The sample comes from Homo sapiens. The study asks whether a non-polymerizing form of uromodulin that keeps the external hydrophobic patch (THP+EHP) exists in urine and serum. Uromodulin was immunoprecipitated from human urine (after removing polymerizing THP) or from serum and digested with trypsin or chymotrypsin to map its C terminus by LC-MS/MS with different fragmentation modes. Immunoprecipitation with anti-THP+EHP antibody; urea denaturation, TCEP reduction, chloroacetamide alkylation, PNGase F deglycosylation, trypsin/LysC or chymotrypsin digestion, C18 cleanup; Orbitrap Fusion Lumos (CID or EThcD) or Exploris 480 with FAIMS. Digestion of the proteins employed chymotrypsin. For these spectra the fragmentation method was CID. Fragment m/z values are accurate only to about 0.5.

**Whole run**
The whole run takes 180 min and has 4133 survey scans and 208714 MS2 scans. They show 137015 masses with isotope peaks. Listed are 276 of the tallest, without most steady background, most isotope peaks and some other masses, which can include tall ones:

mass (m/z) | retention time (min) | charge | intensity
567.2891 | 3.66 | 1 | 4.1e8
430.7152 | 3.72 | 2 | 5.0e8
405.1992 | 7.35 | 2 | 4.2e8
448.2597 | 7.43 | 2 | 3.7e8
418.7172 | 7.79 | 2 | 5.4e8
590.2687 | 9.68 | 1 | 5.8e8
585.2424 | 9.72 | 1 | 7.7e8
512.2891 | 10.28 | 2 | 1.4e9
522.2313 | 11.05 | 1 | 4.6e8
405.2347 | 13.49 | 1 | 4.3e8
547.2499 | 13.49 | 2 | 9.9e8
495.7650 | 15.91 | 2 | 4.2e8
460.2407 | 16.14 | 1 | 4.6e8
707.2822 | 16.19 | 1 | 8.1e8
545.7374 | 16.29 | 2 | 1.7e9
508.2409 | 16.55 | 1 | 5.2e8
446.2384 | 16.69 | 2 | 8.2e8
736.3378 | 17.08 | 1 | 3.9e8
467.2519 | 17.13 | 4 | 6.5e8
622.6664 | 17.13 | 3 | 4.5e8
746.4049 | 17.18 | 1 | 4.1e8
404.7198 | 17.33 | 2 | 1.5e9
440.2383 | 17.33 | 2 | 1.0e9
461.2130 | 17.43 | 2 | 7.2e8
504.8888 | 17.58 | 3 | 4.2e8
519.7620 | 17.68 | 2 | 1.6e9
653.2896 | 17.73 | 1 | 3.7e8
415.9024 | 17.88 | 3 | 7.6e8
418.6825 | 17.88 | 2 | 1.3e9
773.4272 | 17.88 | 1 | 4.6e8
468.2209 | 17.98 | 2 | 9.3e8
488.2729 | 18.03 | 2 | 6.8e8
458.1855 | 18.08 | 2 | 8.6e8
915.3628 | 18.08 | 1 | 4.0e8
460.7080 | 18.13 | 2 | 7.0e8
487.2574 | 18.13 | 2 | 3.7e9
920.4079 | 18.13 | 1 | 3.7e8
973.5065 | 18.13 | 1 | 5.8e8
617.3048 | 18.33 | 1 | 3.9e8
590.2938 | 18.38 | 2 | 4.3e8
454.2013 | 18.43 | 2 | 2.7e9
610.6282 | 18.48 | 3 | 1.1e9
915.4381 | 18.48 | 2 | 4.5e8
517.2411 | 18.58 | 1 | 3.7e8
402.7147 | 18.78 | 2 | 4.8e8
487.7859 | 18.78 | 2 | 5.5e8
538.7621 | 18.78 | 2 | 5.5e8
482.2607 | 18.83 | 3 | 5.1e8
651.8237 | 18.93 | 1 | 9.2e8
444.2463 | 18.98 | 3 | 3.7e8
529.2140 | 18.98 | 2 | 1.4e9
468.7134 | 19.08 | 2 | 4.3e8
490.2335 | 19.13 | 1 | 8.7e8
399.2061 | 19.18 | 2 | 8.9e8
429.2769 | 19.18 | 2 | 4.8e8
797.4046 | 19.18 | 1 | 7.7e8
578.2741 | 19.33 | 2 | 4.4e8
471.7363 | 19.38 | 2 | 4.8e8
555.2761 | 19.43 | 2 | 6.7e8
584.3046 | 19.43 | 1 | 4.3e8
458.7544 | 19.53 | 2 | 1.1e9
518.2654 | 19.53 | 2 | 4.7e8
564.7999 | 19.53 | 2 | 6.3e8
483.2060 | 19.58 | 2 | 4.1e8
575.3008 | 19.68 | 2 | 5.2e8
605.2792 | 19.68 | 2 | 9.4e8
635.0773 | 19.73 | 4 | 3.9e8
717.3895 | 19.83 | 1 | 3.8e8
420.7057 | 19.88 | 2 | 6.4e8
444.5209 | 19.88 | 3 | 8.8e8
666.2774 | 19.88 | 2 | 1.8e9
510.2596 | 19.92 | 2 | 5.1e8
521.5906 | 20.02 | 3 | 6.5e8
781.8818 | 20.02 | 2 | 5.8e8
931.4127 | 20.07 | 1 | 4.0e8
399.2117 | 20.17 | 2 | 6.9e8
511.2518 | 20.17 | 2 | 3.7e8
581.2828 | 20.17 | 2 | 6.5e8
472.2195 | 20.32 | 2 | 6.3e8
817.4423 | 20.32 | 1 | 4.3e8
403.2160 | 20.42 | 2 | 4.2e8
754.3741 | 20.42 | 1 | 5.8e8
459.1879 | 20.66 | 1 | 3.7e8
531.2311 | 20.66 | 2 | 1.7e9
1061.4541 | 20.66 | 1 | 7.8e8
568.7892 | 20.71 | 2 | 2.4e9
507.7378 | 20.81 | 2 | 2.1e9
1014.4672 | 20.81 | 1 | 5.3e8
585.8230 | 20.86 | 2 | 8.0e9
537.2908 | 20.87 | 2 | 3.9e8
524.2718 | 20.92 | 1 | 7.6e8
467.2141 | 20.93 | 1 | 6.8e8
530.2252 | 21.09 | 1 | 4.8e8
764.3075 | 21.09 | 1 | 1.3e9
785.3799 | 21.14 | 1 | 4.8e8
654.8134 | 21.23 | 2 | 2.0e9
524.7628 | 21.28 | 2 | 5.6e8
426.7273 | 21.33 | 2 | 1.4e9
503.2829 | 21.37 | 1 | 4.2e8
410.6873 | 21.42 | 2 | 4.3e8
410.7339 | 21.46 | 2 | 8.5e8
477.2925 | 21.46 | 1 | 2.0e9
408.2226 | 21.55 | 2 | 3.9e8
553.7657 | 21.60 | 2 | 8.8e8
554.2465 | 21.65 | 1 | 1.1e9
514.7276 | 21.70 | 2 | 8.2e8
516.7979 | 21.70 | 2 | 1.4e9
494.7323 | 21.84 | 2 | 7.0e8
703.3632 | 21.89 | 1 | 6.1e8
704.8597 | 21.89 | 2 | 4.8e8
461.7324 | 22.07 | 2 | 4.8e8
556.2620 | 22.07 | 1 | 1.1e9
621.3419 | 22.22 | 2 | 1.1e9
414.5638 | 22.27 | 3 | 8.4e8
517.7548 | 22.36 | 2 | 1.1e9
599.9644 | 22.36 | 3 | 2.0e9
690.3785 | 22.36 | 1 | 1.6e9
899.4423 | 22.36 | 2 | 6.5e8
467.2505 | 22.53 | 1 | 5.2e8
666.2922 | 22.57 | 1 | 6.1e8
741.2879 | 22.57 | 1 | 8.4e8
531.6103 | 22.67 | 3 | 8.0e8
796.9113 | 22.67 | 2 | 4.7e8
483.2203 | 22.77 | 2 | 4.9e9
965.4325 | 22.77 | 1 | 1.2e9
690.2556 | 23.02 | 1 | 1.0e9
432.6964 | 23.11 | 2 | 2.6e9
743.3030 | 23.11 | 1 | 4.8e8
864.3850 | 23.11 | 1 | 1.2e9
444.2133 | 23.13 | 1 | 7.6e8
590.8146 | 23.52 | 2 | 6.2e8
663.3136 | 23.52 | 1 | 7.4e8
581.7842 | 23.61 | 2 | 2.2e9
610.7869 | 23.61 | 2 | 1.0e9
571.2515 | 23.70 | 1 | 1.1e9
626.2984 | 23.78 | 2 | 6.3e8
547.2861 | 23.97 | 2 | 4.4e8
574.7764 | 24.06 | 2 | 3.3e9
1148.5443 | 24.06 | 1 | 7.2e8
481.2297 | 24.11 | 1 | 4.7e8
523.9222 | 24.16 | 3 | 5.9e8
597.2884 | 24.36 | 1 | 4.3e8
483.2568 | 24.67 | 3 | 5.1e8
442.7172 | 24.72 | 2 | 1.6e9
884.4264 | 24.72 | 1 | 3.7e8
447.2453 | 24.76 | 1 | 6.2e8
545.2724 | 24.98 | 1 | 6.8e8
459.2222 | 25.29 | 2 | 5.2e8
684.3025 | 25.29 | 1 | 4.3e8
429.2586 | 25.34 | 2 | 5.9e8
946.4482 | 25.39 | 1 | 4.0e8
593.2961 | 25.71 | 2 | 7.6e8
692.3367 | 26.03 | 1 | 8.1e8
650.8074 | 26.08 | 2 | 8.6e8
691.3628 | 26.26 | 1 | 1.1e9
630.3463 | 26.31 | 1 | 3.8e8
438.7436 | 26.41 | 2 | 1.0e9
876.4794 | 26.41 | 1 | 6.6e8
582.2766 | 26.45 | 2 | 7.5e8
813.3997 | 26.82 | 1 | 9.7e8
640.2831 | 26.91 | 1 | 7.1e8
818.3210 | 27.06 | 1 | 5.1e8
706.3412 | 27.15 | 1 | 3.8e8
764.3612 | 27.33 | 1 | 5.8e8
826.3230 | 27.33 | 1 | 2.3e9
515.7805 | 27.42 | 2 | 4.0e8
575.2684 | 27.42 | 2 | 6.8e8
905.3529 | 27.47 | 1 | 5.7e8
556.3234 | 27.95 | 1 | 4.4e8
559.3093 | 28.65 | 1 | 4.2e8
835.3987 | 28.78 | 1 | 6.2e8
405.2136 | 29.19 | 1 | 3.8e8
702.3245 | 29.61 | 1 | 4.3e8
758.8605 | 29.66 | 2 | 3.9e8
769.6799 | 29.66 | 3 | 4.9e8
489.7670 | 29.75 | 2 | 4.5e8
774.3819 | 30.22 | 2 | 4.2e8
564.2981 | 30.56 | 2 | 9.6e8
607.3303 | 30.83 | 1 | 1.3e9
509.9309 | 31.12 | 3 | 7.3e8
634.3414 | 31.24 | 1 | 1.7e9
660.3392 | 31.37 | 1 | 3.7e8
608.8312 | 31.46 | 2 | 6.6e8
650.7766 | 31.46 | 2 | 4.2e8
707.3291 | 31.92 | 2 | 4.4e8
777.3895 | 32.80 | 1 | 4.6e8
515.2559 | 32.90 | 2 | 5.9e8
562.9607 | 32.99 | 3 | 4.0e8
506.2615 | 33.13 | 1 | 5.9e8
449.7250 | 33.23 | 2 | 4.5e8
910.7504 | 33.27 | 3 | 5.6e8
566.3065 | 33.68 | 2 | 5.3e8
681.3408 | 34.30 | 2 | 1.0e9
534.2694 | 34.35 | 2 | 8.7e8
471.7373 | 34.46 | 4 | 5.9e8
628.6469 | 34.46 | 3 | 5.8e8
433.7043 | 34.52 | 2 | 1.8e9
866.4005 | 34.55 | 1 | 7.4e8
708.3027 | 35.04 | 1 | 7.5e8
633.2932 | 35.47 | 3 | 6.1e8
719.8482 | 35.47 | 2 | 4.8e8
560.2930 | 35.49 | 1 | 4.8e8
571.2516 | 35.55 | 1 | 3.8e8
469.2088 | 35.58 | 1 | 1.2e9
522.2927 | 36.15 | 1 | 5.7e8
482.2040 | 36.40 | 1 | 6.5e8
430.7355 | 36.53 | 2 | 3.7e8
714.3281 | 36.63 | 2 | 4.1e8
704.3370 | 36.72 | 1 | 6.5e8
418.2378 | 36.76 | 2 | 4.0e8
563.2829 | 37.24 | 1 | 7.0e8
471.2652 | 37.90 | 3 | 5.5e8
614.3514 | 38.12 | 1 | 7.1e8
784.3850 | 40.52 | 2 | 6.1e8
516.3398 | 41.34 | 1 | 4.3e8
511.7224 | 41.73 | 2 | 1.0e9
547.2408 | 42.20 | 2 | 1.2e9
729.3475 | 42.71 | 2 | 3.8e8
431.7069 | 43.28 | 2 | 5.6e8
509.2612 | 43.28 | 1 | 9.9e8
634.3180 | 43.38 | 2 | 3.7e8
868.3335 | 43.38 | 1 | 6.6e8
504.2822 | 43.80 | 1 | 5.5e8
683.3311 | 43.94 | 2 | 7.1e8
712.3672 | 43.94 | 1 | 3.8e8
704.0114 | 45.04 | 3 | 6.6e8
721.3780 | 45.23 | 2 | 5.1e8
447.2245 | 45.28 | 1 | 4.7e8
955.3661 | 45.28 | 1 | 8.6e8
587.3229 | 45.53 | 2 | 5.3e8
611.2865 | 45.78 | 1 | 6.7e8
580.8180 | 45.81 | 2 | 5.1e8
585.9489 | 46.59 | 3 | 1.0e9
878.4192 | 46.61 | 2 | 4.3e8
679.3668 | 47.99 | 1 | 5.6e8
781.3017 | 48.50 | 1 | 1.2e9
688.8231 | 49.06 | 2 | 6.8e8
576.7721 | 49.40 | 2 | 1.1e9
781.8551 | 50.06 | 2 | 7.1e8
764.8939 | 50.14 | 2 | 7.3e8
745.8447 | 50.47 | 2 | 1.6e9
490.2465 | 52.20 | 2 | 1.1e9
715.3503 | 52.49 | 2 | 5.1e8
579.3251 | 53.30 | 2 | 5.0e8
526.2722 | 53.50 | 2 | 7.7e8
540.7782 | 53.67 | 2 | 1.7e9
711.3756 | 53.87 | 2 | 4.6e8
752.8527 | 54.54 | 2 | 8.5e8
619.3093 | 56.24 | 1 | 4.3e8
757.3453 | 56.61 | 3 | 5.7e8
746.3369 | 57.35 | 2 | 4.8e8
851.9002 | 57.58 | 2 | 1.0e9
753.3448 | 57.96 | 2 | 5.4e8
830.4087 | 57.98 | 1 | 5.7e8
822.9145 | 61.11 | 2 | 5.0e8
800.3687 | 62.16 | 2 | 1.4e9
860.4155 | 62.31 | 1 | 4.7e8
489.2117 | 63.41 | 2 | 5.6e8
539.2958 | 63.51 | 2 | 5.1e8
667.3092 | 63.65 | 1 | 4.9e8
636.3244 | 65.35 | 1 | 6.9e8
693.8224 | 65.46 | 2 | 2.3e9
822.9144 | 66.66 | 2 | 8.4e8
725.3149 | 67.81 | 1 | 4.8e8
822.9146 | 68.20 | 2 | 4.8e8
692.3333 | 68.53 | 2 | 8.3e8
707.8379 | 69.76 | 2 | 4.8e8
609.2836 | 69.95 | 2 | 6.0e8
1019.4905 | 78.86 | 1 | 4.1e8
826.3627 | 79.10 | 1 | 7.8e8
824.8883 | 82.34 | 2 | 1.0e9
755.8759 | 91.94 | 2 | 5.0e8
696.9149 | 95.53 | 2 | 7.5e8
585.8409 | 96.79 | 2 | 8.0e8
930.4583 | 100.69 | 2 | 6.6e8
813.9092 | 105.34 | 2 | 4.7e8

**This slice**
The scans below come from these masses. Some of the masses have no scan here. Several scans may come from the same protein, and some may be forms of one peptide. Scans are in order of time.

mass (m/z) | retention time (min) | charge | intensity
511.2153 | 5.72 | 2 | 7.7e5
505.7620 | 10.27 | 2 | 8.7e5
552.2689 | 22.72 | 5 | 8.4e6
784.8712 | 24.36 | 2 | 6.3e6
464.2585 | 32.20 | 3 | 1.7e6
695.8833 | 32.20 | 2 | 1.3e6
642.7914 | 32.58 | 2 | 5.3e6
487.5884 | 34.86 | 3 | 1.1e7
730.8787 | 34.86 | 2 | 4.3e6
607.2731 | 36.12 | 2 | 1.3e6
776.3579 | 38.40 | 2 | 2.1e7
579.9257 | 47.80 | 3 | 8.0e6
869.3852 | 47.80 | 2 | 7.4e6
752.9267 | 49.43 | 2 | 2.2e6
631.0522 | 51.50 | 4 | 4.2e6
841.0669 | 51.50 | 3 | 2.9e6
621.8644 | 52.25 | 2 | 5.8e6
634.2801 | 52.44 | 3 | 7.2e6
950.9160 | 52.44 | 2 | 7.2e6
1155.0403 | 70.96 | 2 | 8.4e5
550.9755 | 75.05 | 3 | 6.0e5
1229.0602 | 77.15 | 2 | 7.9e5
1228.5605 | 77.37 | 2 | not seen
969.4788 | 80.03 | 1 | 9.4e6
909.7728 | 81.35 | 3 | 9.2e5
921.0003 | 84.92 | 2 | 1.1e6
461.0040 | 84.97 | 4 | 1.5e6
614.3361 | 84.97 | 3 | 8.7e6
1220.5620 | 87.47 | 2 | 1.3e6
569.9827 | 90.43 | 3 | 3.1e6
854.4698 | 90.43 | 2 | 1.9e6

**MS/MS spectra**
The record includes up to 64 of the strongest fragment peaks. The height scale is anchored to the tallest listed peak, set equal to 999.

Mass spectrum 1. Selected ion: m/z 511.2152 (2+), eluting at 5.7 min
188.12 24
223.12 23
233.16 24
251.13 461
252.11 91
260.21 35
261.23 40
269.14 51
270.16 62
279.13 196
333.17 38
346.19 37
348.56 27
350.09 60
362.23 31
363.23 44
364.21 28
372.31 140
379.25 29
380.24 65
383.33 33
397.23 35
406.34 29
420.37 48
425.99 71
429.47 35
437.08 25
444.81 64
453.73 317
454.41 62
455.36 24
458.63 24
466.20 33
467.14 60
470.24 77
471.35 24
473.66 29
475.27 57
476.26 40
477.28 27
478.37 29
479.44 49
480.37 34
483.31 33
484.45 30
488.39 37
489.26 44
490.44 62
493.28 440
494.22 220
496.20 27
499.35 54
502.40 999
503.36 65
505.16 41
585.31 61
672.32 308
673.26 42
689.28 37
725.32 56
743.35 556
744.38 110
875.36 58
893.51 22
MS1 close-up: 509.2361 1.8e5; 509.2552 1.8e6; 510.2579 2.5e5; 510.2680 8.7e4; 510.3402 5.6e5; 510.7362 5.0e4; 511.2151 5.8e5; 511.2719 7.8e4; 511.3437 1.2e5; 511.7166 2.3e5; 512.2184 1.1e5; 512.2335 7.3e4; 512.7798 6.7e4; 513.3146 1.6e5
Peptide: DYASDHGEK (firm, 99%)
Protein: Ceruloplasmin (CP, P00450)
Labelled peaks:
mz,ion
333.17,y3
470.24,y4
585.31,y5
672.32,y6
743.35,y7
372.31,y7++
453.73,y8++
279.13,b2
350.09,b3
689.28,b6
875.36,b8
725.32,y7-H2O
251.13,a2
502.40,precursor-H2O++
471.35,y4 M+1
673.26,y6 M+1
744.38,y7 M+1

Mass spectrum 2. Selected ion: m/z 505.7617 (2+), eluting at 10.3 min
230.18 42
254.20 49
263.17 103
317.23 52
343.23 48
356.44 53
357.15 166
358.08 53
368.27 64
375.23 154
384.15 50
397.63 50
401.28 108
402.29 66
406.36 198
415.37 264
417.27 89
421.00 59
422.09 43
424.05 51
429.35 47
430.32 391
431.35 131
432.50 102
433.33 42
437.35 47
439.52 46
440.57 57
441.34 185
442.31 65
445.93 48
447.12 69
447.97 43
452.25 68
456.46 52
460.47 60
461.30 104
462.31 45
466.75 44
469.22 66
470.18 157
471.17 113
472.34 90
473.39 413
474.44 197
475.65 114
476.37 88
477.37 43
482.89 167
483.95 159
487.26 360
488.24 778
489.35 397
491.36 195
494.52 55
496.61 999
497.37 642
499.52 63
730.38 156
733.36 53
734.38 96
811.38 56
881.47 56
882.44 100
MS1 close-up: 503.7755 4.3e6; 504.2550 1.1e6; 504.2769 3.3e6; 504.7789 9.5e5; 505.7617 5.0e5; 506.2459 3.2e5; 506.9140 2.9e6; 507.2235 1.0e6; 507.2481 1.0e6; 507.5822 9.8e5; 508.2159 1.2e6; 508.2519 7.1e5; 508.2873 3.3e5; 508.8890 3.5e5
Peptide: KAETGDKVY (good, 90%)
Protein: Ceruloplasmin (CP, P00450)
Labelled peaks:
mz,ion
882.44,y8
430.32,b4
487.26,b5
730.38,b7
415.37,b8++
469.22,b5-H2O
470.18,b5-NH3
496.61,precursor-H2O++
431.35,b4 M+1

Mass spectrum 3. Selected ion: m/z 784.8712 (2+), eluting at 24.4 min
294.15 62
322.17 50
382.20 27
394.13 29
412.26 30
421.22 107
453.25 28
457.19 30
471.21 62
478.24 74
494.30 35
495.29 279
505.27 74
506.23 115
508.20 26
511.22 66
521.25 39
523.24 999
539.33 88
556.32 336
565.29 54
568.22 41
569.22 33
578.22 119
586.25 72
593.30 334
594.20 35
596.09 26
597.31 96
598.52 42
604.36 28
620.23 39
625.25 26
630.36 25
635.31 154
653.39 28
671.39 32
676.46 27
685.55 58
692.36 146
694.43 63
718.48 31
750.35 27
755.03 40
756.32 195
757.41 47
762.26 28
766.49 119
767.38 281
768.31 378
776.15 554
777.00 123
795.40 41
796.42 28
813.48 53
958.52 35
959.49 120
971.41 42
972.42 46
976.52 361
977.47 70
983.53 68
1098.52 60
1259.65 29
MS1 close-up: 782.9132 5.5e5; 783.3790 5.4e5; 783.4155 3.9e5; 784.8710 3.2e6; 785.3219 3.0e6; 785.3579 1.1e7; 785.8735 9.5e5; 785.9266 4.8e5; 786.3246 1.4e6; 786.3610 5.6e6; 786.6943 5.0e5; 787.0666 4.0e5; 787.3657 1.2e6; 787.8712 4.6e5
Peptide: QRADDKVYPGEQY (firm, 99%)
Protein: Ceruloplasmin (CP, P00450)
Labelled peaks:
mz,ion
593.30,y5
756.32,y6
983.53,y8
1098.52,y9
471.21,b4
586.25,b5
813.48,b7
976.52,b8
1259.65,b11
421.22,y3-H2O
478.24,y4-H2O
453.25,b4-H2O
568.22,b5-H2O
795.40,b7-H2O
958.52,b8-H2O
959.49,b8-NH3
776.15,precursor-H2O++
594.20,y5 M+1
757.41,y6 M+1
977.47,b8 M+1

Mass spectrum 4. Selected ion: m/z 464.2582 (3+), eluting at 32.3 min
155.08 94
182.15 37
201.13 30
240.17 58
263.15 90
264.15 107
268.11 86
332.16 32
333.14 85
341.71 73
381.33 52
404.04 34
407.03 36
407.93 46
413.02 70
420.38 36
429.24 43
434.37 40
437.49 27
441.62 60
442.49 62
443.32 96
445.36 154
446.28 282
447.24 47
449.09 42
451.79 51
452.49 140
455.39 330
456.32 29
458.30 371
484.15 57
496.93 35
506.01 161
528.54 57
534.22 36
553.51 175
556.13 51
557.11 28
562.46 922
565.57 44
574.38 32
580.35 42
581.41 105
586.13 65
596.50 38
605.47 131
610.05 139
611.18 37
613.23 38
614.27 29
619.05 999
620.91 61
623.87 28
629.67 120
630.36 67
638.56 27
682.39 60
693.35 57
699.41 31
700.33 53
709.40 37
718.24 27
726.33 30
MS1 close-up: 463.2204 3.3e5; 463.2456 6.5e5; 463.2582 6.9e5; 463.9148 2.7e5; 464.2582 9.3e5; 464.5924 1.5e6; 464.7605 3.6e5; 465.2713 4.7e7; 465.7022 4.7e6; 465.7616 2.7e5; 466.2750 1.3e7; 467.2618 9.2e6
Peptide: GPIIKAETGDKVY (firm, 99%)
Protein: Ceruloplasmin (CP, P00450)
Labelled peaks:
mz,ion
182.15,y1
581.41,y5
682.39,y6
506.01,y9++
562.46,y10++
619.05,y11++
445.36,y12+++
155.08,b2
268.11,b3
381.33,b4
580.35,b6
709.40,b7
605.47,b12++
553.51,y10-H2O++
610.05,y11-H2O++
240.17,a3
458.30,precursor-H2O+++

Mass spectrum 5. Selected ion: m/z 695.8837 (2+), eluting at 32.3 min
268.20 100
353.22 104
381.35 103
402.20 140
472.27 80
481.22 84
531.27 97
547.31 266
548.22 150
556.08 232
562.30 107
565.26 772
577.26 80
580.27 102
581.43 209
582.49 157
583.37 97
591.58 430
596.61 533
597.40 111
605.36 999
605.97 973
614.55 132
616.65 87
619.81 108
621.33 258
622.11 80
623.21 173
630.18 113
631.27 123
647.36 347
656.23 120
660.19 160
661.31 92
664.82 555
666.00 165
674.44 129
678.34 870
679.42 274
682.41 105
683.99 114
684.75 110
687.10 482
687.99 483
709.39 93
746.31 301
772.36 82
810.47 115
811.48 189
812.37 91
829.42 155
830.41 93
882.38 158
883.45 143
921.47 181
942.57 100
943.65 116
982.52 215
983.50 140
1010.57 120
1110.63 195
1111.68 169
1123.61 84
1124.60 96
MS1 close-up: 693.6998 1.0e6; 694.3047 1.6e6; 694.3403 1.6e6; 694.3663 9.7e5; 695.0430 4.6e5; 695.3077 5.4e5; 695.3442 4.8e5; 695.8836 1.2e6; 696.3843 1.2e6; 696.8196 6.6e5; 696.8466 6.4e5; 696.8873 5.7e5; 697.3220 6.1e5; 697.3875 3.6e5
The same neutral mass as scan 4, at another charge and at about the same time. Shared peaks include scan 4's b3, b4, b6, b7, b12++, y5 and y6.
Peptide: GPIIKAETGDKVY (firm, 98%)
Protein: Ceruloplasmin (CP, P00450)
Labelled peaks:
mz,ion
581.43,y5
682.41,y6
811.48,y7
882.38,y8
1010.57,y9
1123.61,y10
268.20,b3
381.35,b4
580.27,b6
709.39,b7
810.47,b8
982.52,b10
1110.63,b11
605.36,b12++
353.22,a4
562.30,b6-H2O or y10++
687.10,precursor-H2O++
812.37,y7 M+1
983.50,b10 M+1
1111.68,b11 M+1

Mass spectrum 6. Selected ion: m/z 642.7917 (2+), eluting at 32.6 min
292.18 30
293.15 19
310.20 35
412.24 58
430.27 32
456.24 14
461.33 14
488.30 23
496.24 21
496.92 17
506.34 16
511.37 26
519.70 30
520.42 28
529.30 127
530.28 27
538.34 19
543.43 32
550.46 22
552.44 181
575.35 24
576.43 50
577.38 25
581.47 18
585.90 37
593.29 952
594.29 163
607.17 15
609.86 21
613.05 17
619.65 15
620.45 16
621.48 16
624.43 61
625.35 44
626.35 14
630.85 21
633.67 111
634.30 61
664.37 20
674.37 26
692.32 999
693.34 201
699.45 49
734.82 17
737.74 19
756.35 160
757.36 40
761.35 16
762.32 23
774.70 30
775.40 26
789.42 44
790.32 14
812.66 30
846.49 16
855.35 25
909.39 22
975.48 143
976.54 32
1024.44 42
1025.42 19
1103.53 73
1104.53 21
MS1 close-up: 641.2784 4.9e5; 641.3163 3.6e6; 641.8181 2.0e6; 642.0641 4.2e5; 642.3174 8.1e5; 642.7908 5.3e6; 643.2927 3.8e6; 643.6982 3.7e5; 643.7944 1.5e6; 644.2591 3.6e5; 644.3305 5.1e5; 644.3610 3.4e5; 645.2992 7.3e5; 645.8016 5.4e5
Against scan 3, this peptide measures about 284.16 Da lighter. Recurring here: that scan's y5 and y6. Shifted by that mass: that scan's b7 to 529.30 (b5 here), b8 to 692.32 (b6 here), b11 to 975.48 (b9 here).
Peptide: ADDKVYPGEQY (firm, 99%)
Protein: Ceruloplasmin (CP, P00450)
Labelled peaks:
mz,ion
310.20,y2
496.24,y4
593.29,y5
756.35,y6
855.35,y7
430.27,b4
529.30,b5
692.32,b6
789.42,b7
975.48,b9
1103.53,b10
552.44,b10++
292.18,y2-H2O
575.35,y5-H2O
412.24,b4-H2O
511.37,b5-H2O
674.37,b6-H2O
633.67,precursor-H2O++
530.28,b5 M+1
594.29,y5 M+1
693.34,b6 M+1
757.36,y6 M+1
790.32,b7 M+1
976.54,b9 M+1
1104.53,b10 M+1

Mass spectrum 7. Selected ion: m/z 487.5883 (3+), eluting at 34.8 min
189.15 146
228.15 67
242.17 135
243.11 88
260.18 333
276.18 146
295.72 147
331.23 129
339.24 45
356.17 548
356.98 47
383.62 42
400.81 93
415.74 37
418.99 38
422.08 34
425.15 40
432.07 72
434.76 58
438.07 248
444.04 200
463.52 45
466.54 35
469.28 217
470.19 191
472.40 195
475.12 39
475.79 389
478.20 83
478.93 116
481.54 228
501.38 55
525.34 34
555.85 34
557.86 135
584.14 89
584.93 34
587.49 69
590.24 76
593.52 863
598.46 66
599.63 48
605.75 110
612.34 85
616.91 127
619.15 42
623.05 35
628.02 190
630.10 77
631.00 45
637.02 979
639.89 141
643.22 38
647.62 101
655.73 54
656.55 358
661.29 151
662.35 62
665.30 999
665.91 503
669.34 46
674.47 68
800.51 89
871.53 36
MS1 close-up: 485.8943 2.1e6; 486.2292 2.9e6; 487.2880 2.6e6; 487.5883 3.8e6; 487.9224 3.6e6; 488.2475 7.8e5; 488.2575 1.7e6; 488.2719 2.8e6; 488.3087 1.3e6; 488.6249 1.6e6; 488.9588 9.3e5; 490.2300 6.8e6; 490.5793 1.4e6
Peptide: HSHIDAPKDIASGL (firm, 99%)
Protein: Ceruloplasmin (CP, P00450)
Labelled peaks:
mz,ion
189.15,y2
276.18,y3
800.51,y8
400.81,y8++
871.53,y9
619.15,y12++
475.12,b4
590.24,b5
295.72,b5++
661.29,b6
331.23,b6++
501.38,b9++
557.86,b10++
593.52,b11++
637.02,b12++
665.30,b13++
643.22,b6-H2O
628.02,b12-H2O++
656.55,b13-H2O++
444.04,b8++ or b13+++

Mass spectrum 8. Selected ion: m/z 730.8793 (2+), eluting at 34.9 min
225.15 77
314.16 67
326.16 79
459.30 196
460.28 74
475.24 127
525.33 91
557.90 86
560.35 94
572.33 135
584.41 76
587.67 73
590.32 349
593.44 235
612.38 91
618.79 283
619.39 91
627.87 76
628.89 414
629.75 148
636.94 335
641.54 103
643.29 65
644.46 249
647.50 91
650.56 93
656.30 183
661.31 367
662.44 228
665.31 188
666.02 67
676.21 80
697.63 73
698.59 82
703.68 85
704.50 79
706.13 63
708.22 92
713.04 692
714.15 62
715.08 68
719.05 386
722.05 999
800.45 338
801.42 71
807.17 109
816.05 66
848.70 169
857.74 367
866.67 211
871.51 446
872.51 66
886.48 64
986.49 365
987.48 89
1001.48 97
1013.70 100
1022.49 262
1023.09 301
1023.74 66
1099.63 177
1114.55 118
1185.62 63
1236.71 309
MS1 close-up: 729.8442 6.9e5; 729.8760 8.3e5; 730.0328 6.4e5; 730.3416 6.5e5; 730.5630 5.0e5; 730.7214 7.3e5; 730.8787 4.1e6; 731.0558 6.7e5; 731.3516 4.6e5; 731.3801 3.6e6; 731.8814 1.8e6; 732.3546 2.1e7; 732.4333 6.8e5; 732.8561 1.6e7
The same neutral mass as scan 7, in a different charge state and at about the same time. Shared peaks include scan 7's b6, b10++, b11++, b12++, b13++, y8, y9 and y12++.
Peptide: HSHIDAPKDIASGL (firm, 99%)
Protein: Ceruloplasmin (CP, P00450)
Labelled peaks:
mz,ion
460.28,y5
800.45,y8
871.51,y9
986.49,y10
1099.63,y11
1236.71,y12
618.79,y12++
225.15,b2
475.24,b4
590.32,b5
661.31,b6
886.48,b8
1001.48,b9
1114.55,b10
557.90,b10++
1185.62,b11
593.44,b11++
636.94,b12++
665.31,b13++
572.33,b5-H2O
643.29,b6-H2O
722.05,precursor-H2O++
801.42,y8 M+1
872.51,y9 M+1
987.48,y10 M+1

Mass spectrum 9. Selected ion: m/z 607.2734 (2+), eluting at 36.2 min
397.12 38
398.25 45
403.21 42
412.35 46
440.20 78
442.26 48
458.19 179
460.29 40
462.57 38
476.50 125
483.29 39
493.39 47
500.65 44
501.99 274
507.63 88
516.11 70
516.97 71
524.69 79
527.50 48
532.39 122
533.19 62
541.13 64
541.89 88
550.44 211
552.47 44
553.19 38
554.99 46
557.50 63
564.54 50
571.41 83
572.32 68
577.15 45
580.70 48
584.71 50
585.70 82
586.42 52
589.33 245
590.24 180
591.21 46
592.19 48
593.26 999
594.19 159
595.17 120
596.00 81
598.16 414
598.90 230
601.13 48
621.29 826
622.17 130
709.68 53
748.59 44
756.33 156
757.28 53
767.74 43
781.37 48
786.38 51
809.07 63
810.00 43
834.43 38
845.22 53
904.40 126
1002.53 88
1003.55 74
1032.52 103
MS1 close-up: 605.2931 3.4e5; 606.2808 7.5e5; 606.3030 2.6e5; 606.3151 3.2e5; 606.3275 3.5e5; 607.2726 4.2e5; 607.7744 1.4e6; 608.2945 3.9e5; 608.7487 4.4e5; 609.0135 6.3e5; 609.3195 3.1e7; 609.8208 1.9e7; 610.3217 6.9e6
Relative to scan 6, this peptide measures about 71.04 Da lighter. Shared peaks include that scan's y5 and y6. Shifted by that mass: scan 6's b5 to 458.19 (b4 here), b6 to 621.29 (b5 here), b9 to 904.40 (b8 here), b10 to 1032.52 (b9 here).
Peptide: DDKVYPGEQY (good, 85%)
Protein: Ceruloplasmin (CP, P00450)
Labelled peaks:
mz,ion
593.26,y5
756.33,y6
458.19,b4
621.29,b5
904.40,b8
1032.52,b9
440.20,b4-H2O
598.16,precursor-H2O++
594.19,y5 M+1
622.17,b5 M+1

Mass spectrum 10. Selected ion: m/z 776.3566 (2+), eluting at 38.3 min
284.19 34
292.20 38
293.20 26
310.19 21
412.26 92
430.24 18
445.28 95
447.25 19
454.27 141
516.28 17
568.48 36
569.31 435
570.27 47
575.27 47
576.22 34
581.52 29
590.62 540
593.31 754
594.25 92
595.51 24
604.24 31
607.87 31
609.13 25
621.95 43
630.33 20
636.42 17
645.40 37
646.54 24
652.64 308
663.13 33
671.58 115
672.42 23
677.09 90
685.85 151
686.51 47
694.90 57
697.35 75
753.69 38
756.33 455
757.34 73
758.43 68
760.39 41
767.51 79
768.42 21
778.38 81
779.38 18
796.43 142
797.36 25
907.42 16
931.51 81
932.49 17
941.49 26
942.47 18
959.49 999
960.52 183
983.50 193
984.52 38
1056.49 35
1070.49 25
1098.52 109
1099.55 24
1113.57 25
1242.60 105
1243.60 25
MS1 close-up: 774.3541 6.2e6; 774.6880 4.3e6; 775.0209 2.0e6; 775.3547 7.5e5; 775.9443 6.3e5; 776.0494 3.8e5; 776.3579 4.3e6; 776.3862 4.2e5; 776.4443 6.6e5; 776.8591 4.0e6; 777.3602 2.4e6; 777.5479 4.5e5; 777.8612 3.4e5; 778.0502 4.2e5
Relative to scan 3, this peptide measures about 17.03 Da lighter. Recurring here: scan 3's y5, y6, y8 and y9. Moved by the same mass: that scan's b4 to 454.27, b5 to 569.31, b7 to 796.43, b8 to 959.49, b11 to 1242.60.
Peptide: (pyro)-QRADDKVYPGEQY (firm, 99%)
Protein: Ceruloplasmin (CP, P00450)
Labelled peaks:
mz,ion
310.19,y2
593.31,y5
756.33,y6
983.50,y8
1098.52,y9
454.27,b4
569.31,b5
697.35,b6
796.43,b7
959.49,b8
1056.49,b9
1113.57,b10
1242.60,b11
685.85,b12++
292.20,y2-H2O
575.27,y5-H2O
778.38,b7-H2O
941.49,b8-H2O
931.51,a8
767.51,precursor-H2O++
570.27,b5 M+1
594.25,y5 M+1
757.34,y6 M+1
797.36,b7 M+1
960.52,b8 M+1
984.52,y8 M+1
1099.55,y9 M+1
1243.60,b11 M+1

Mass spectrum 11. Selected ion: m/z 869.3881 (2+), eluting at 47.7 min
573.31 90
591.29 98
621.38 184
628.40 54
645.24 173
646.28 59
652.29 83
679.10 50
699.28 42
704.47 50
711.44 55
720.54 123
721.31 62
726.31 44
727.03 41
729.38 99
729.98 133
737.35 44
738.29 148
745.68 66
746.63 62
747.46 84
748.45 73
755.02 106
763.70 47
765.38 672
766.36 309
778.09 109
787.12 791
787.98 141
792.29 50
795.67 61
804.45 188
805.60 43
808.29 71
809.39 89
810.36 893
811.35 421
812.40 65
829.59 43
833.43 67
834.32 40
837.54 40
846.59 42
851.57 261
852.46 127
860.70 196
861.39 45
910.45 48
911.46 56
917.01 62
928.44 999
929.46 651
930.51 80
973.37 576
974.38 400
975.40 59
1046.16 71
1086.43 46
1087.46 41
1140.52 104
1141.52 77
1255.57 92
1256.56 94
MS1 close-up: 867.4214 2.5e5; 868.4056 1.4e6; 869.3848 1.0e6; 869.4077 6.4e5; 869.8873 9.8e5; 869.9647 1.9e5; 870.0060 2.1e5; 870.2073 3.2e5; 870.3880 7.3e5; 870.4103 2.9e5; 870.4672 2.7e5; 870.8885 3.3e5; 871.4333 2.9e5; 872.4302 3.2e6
Peptide: KEHEGAIYPDN(deam)TTDF (good, 95%)
Protein: Ceruloplasmin (CP, P00450)
Labelled peaks:
mz,ion
810.36,y7
973.37,y8
1086.43,y9
652.29,b6
765.38,b7
928.44,b8
1140.52,b10
1255.57,b11
729.38,b13++
787.12,b14++
792.29,y7-H2O
747.46,b7-H2O
910.45,b8-H2O
911.46,b8-NH3
737.35,a7
860.70,precursor-H2O++
766.36,b7 M+1
811.35,y7 M+1
929.46,b8 M+1
974.38,y8 M+1
1141.52,b10 M+1

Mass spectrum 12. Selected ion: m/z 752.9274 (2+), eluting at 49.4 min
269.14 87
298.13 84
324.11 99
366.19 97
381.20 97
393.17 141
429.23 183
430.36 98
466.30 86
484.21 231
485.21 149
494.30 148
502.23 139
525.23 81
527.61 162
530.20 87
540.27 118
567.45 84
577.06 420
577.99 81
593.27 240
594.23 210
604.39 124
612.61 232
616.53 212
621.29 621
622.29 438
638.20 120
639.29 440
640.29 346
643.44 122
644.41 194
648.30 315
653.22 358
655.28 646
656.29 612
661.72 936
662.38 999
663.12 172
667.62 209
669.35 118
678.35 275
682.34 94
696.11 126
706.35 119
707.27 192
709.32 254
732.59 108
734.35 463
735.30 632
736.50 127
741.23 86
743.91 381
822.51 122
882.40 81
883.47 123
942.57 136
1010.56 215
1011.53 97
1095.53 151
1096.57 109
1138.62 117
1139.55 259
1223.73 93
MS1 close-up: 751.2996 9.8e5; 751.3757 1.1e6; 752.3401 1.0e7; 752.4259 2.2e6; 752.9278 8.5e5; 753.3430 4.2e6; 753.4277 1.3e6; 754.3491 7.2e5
Peptide: LGPIIKAETGDKVY picked at isotope +1 (firm, 99%)
Protein: Ceruloplasmin (CP, P00450)
Labelled peaks:
mz,ion
682.34,y6
882.40,y8
1010.56,y9
667.62,y12++
696.11,y13++
381.20,b4
494.30,b5
822.51,b8
1095.53,b11
1223.73,b12
604.39,b6-H2O
466.30,a5
743.91,precursor-H2O++
1011.53,y9 M+1
1096.57,b11 M+1

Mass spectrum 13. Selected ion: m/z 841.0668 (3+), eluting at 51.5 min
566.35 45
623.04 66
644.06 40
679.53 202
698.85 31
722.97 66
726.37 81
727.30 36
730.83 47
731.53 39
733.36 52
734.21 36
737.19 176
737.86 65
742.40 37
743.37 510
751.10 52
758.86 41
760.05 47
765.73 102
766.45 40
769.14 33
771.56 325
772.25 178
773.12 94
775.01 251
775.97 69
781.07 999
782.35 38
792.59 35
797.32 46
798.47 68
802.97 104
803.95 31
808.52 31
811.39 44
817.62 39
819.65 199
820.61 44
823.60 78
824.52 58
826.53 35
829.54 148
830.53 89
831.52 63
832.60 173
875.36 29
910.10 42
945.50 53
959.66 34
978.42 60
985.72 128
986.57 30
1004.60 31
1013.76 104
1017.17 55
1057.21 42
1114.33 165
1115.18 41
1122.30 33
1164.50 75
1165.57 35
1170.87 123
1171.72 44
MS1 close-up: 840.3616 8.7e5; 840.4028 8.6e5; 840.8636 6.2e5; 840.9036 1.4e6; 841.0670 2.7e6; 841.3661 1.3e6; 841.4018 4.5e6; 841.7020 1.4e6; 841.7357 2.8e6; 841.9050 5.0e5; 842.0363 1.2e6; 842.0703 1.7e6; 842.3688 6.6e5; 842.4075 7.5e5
Peptide: DYASDHGEKKLISVDTEHSNIY (firm, 99%)
Protein: Ceruloplasmin (CP, P00450)
Labelled peaks:
mz,ion
978.42,y8
1164.50,y10
985.72,y17++
802.97,y21+++
875.36,b8
679.53,b12++
772.25,b14++
1013.76,b18++
1114.33,b20++
743.37,b20+++
1170.87,b21++
781.07,b21+++
1165.57,y10 M+1

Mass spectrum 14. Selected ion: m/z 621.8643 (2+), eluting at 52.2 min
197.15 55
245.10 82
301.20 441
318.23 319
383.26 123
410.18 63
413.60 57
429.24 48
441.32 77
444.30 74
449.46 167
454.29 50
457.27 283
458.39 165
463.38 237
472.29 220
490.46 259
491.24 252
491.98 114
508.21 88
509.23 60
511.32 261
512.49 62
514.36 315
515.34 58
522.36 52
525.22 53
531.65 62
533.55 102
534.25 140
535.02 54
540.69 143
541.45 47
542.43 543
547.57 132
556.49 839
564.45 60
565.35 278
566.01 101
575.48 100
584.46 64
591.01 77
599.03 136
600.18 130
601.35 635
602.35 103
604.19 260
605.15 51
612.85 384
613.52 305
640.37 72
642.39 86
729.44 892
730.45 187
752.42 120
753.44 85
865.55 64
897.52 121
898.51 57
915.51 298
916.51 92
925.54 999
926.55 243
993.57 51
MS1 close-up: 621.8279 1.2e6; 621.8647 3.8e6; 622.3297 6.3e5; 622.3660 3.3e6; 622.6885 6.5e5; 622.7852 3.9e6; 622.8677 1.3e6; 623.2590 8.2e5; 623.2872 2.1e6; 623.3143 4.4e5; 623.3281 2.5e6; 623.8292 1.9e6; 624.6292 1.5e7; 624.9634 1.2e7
Peptide: RTTIEKPVWL (firm, 99%)
Protein: Ceruloplasmin (CP, P00450)
Labelled peaks:
mz,ion
318.23,y2
514.36,y4
642.39,y5
472.29,b4
601.35,b5
729.44,b6
925.54,b8
463.38,b8++
556.49,b9++
454.29,b4-H2O
584.46,b5-NH3
444.30,a4
897.52,a8
301.20,b5++ or y2-NH3
612.85,precursor-H2O++
515.34,y4 M+1
602.35,b5 M+1
730.45,b6 M+1
926.55,b8 M+1

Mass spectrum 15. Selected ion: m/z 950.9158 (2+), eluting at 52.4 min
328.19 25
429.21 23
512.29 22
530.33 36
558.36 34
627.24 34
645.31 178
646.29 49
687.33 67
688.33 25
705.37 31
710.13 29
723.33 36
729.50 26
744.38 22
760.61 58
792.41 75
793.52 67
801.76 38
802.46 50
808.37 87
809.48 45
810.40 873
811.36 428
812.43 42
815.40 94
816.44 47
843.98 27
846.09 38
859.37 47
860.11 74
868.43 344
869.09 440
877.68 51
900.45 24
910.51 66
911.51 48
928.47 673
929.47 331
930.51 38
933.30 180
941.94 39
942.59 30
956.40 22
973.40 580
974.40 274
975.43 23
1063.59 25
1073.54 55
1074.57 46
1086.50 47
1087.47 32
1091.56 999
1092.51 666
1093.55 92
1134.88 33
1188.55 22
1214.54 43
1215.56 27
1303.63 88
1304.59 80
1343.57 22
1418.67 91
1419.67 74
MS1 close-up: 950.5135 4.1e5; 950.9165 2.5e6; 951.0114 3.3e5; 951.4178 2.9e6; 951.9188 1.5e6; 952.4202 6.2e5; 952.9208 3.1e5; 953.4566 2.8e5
Against scan 11, the neutral mass is about 163.06 Da heavier. The peaks in common include scan 11's y7, y8 and y9. Shifted by that mass: that scan's b6 to 815.40 (b7 here), b7 to 928.47 (b8 here), b8 to 1091.56 (b9 here), b10 to 1303.63 (b11 here), b11 to 1418.67 (b12 here).
Peptide: YKEHEGAIYPDN(deam)TTDF (good, 95%)
Protein: Ceruloplasmin (CP, P00450)
Labelled peaks:
mz,ion
810.40,y7
973.40,y8
1086.50,y9
1214.54,y11
1343.57,y12
558.36,b4
687.33,b5
744.38,b6
815.40,b7
928.47,b8
1091.56,b9
1188.55,b10
1303.63,b11
1418.67,b12
868.43,b15++
792.41,y7-H2O
956.40,y8-NH3
910.51,b8-H2O
1073.54,b9-H2O
530.33,a4
900.45,a8
1063.59,a9
941.94,precursor-H2O++
688.33,b5 M+1
811.36,y7 M+1
816.44,b7 M+1
929.47,b8 M+1
974.40,y8 M+1
1087.47,y9 M+1
1092.51,b9 M+1
1215.56,y11 M+1
1304.59,b11 M+1
1419.67,b12 M+1

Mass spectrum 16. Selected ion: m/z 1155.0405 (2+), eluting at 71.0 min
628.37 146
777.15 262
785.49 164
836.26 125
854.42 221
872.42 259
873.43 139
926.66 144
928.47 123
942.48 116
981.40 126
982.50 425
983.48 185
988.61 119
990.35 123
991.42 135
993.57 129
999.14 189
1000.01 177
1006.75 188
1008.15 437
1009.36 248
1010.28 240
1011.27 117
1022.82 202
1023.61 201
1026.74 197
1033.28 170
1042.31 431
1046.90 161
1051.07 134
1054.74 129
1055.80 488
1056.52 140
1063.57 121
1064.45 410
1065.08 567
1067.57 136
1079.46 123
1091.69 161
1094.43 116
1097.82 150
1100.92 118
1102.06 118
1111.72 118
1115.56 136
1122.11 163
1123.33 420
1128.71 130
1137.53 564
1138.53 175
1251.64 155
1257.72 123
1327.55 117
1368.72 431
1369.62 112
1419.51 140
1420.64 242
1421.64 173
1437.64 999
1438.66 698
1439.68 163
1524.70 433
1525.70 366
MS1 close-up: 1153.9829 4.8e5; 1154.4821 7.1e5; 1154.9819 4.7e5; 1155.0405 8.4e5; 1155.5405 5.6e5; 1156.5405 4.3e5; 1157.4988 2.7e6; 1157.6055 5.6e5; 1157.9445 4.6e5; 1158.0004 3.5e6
Peptide: LLATEEQSPGEGDGNC(cam)VTRIY (good, 90%)
Protein: Ceruloplasmin (CP, P00450)
Labelled peaks:
mz,ion
982.50,y8
1437.64,y13
1524.70,y14
1042.31,y19++
785.49,b7
872.42,b8
1327.55,b13
1008.15,b19++
1064.45,b20++
1420.64,y13-NH3
854.42,b8-H2O
1137.53,b11-H2O or y10-NH3
873.43,b8 M+1
983.48,y8 M+1
1421.64,y13-NH3 M+1
1438.66,y13 M+1
1525.70,y14 M+1

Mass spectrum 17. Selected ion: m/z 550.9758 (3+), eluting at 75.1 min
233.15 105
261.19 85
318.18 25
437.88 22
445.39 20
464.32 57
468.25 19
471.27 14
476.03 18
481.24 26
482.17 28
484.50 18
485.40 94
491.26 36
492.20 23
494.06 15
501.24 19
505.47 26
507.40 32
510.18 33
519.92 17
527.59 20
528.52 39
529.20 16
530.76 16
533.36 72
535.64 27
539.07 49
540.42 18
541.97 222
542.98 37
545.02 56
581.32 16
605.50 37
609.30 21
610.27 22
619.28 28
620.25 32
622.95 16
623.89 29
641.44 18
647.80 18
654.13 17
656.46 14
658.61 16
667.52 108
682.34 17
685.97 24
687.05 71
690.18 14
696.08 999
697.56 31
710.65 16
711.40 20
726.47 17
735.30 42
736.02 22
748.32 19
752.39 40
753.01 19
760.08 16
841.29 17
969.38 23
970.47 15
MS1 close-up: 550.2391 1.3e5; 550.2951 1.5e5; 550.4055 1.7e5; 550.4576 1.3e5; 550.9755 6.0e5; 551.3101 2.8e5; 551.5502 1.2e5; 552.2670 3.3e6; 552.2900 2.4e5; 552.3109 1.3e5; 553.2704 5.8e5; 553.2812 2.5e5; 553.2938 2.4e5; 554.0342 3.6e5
Peptide: FLGPIIKAETGDKVY (firm, 99%)
Protein: Ceruloplasmin (CP, P00450)
Labelled peaks:
mz,ion
667.52,y12++
696.08,y13++
261.19,b2
318.18,b3
485.40,b9++
685.97,b13++
233.15,a2

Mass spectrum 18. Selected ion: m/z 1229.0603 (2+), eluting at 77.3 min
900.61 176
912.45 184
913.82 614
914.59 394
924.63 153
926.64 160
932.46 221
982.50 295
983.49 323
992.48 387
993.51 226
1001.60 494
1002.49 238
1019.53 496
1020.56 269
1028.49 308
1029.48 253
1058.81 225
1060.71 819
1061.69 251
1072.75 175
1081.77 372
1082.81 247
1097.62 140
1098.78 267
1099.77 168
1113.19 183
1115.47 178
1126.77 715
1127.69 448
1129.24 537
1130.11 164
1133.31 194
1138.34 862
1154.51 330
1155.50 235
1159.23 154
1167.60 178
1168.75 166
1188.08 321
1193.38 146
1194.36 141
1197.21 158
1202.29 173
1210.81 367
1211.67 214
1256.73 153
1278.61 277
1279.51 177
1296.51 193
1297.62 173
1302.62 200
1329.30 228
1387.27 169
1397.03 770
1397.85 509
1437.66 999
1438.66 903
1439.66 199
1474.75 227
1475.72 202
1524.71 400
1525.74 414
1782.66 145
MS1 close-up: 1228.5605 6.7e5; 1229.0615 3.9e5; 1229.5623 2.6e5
Peptide: M(ox)LLATEEQSPGEGDGNC(cam)VTRIY picked at isotope +1 (good, 90%)
Protein: Ceruloplasmin (CP, P00450)
Labelled peaks:
mz,ion
982.50,y8
1097.62,y9
1154.51,y10
1437.66,y13
1524.71,y14
932.46,b8
1019.53,b9
1302.62,b12
1474.75,b14
1020.56,b9 M+1
1155.50,y10 M+1
1438.66,y13 M+1
1475.72,b14 M+1
1525.74,y14 M+1

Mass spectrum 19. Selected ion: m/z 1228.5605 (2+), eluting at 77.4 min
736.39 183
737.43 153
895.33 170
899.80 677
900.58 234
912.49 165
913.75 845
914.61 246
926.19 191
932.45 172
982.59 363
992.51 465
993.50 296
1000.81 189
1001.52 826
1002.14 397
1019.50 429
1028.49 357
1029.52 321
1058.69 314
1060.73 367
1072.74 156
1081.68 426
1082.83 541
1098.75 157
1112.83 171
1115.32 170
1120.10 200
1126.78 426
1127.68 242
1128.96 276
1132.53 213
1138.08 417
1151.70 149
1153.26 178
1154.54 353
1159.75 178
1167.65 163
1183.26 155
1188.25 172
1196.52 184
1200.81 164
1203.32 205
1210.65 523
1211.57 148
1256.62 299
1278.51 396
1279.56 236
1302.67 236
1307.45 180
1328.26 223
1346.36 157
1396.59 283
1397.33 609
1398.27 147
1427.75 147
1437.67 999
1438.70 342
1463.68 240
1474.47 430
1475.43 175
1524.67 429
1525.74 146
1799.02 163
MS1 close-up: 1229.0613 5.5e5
Relative to scan 16, the neutral mass is about 147.04 Da heavier. Shared peaks include that scan's y8, y13 and y14. Shifted by that mass, divided by the ion's charge: scan 16's b7 to 932.45 (b8 here), b8 to 1019.50 (b9 here), b19++ to 1081.68 (b20++ here), b20++ to 1138.08 (b21++ here).
Peptide: M(ox)LLATEEQSPGEGDGNC(cam)VTRIY (good, 90%)
Protein: Ceruloplasmin (CP, P00450)
Labelled peaks:
mz,ion
982.59,y8
1154.54,y10
1437.67,y13
1524.67,y14
1098.75,y20++
932.45,b8
1019.50,b9
1302.67,b12
1081.68,b20++
1138.08,b21++
1001.52,b9-H2O
1438.70,y13 M+1
1525.74,y14 M+1

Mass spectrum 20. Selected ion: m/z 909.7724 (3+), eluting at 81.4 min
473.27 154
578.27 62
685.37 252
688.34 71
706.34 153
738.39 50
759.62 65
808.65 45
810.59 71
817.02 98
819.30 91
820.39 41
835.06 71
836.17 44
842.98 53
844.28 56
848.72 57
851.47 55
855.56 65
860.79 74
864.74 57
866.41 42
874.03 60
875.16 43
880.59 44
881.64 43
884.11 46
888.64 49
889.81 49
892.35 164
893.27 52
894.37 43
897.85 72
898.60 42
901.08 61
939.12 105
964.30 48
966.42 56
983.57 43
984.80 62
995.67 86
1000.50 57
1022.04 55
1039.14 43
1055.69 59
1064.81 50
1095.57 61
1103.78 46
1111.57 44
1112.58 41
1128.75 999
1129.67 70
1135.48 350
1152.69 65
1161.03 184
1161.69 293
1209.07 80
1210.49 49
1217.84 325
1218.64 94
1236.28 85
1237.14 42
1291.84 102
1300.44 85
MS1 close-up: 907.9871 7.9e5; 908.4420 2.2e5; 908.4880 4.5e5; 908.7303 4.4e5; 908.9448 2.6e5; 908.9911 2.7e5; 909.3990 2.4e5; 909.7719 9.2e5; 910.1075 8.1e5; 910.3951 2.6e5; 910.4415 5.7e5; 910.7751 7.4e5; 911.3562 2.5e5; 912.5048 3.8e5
Peptide: KQLENLEQQKYDDEDISEDIKF (firm, 99%)
Protein: V-type proton ATPase subunit H (ATP6V1H, Q9UI12)
Labelled peaks:
mz,ion
738.39,y6
851.47,y7
1095.57,y9
1210.49,y10
1236.28,y20++
1300.44,y21++
855.56,b7
983.57,b8
1111.57,b9
759.62,b12++
817.02,b13++
939.12,b15++
995.67,b16++
1039.14,b17++
1161.03,b19++
1217.84,b20++

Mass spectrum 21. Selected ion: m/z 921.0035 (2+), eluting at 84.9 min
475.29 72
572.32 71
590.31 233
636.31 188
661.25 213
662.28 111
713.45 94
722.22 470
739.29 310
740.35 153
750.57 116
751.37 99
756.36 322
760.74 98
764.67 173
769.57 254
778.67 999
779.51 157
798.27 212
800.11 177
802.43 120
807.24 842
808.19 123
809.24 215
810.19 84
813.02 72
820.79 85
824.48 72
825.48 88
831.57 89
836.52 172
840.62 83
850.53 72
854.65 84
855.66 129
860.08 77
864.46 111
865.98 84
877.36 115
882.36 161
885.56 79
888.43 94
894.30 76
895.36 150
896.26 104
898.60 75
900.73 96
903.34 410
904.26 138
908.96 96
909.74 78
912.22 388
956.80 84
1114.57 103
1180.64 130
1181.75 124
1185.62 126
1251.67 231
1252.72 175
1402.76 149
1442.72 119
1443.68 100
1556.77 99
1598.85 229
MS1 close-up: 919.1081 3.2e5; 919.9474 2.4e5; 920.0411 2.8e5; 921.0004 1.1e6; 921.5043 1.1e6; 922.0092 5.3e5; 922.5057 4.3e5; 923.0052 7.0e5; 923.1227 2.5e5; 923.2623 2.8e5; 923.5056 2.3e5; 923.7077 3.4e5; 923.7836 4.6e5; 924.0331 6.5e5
Compared with scan 8, the neutral mass is about 380.25 Da heavier. Recurring here: that scan's b4, b5, b6, b10 and b11. Shifted by that mass, divided by the ion's charge: scan 8's y5 to 840.62 (y9 here), y8 to 1180.64 (y12 here), y9 to 1251.67 (y13 here), y12++ to 809.24 (y16++ here).
Peptide: HSHIDAPKDIASGLIGPL (firm, 99%)
Protein: Ceruloplasmin (CP, P00450)
Labelled peaks:
mz,ion
840.62,y9
1180.64,y12
1251.67,y13
809.24,y16++
475.29,b4
590.31,b5
661.25,b6
1114.57,b10
1185.62,b11
1442.72,b14
722.22,b14++
778.67,b15++
807.24,b16++
1598.85,y16-H2O
572.32,b5-H2O
912.22,precursor-H2O++
662.28,b6 M+1
1252.72,y13 M+1
1443.68,b14 M+1

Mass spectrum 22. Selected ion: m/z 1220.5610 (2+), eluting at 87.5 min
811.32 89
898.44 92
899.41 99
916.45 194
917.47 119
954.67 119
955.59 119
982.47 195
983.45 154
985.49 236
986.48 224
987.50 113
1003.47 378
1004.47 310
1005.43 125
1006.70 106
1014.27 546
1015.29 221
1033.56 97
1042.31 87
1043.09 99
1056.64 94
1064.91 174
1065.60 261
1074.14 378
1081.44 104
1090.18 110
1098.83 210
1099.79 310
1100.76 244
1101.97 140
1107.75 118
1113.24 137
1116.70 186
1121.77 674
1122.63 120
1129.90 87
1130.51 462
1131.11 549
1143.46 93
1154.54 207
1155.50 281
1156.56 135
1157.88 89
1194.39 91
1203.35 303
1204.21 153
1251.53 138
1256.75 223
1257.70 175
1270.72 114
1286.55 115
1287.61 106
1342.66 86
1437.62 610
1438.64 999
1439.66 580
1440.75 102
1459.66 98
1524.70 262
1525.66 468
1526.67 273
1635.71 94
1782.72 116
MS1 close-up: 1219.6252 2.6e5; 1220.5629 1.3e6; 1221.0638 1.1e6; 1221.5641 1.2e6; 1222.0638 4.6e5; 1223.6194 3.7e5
Against scan 19, the neutral mass is about 16.00 Da lighter. Recurring here: that scan's y8, y10, y13 and y14. Moved by the same mass, divided by the ion's charge: that scan's b8 to 916.45, b9 to 1003.47, b12 to 1286.55, b21++ to 1130.51.
Peptide: MLLATEEQSPGEGDGNC(cam)VTRIY (firm, 99%)
Protein: Ceruloplasmin (CP, P00450)
Labelled peaks:
mz,ion
811.32,y6
982.47,y8
1154.54,y10
1437.62,y13
1524.70,y14
1006.70,y18++
916.45,b8
1003.47,b9
1286.55,b12
1130.51,b21++
1635.71,y15-NH3
898.44,b8-H2O
899.41,b8-NH3
985.49,b9-H2O
917.47,b8 M+1
983.45,y8 M+1
1287.61,b12 M+1

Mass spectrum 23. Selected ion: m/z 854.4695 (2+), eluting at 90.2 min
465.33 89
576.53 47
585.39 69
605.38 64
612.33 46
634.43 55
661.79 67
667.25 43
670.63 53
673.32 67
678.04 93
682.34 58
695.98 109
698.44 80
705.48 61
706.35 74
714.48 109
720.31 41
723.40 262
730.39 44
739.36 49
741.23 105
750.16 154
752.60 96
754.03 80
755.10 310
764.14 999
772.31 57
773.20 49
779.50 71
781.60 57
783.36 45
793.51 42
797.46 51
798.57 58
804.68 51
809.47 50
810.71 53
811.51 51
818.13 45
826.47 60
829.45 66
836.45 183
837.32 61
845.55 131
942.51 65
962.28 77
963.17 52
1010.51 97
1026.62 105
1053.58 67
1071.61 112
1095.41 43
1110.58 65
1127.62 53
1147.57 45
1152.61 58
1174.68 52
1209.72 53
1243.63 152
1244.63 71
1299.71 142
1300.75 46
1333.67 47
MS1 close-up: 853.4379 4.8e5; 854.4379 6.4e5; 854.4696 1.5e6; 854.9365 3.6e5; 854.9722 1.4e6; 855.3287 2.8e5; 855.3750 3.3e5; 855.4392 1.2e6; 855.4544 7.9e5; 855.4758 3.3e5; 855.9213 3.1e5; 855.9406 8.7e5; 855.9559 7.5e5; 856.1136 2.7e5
Compared with scan 5, the neutral mass is about 317.17 Da heavier. The peaks in common include that scan's y6 and y9. Moved by the same mass: that scan's b3 to 585.39 (b6 here), b4 to 698.44 (b7 here), b7 to 1026.62 (b10 here), b8 to 1127.62 (b11 here), b10 to 1299.71 (b13 here).
Peptide: GFLGPIIKAETGDKVY (firm, 99%)
Protein: Ceruloplasmin (CP, P00450)
Labelled peaks:
mz,ion
682.34,y6
1010.51,y9
1333.67,y12
695.98,y13++
752.60,y14++
585.39,b6
698.44,b7
826.47,b8
1026.62,b10
1127.62,b11
1299.71,b13
714.48,b14++
764.14,b15++
809.47,b8-NH3
1110.58,b11-NH3
755.10,b15-H2O++
798.57,a8
845.55,precursor-H2O++
1300.75,b13 M+1

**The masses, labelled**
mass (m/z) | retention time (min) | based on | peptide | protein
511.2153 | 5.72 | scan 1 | DYASDHGEK | CP
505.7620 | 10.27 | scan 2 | KAETGDKVY | CP
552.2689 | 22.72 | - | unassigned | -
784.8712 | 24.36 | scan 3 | QRADDKVYPGEQY | CP
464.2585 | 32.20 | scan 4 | GPIIKAETGDKVY | CP
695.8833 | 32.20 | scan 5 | GPIIKAETGDKVY | CP
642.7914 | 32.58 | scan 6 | ADDKVYPGEQY | CP
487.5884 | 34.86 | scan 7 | HSHIDAPKDIASGL | CP
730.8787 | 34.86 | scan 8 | HSHIDAPKDIASGL | CP
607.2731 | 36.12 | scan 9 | DDKVYPGEQY | CP
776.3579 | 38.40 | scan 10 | (pyro)-QRADDKVYPGEQY | CP
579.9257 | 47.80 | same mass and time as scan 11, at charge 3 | KEHEGAIYPDN(deam)TTDF | CP
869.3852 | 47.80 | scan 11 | KEHEGAIYPDN(deam)TTDF | CP
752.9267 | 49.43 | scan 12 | LGPIIKAETGDKVY picked at isotope +1 | CP
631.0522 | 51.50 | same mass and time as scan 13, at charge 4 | DYASDHGEKKLISVDTEHSNIY | CP
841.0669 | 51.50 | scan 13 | DYASDHGEKKLISVDTEHSNIY | CP
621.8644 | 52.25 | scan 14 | RTTIEKPVWL | CP
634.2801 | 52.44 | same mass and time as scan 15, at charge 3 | YKEHEGAIYPDN(deam)TTDF | CP
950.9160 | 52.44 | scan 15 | YKEHEGAIYPDN(deam)TTDF | CP
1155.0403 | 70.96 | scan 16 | LLATEEQSPGEGDGNC(cam)VTRIY | CP
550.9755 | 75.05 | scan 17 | FLGPIIKAETGDKVY | CP
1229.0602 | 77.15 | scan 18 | M(ox)LLATEEQSPGEGDGNC(cam)VTRIY picked at isotope +1 | CP
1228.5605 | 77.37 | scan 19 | M(ox)LLATEEQSPGEGDGNC(cam)VTRIY | CP
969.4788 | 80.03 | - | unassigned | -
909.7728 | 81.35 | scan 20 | KQLENLEQQKYDDEDISEDIKF | ATP6V1H
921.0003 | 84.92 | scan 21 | HSHIDAPKDIASGLIGPL | CP
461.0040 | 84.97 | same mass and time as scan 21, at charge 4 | HSHIDAPKDIASGLIGPL | CP
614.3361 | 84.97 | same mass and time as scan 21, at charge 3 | HSHIDAPKDIASGLIGPL | CP
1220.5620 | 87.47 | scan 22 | MLLATEEQSPGEGDGNC(cam)VTRIY | CP
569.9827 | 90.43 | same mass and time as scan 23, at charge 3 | GFLGPIIKAETGDKVY | CP
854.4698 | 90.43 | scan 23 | GFLGPIIKAETGDKVY | CP

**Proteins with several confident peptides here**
- Scans 1, 2, 3, 4, 5, 6, 7, 8, 9, 10, 11, 12, 13, 14, 15, 16, 17, 18, 19, 21, 22 and 23: 17 peptides of Ceruloplasmin (CP, P00450). These scans cover residues 34-55, 81-106, 127-155 and 158-197 of its 1065 residues.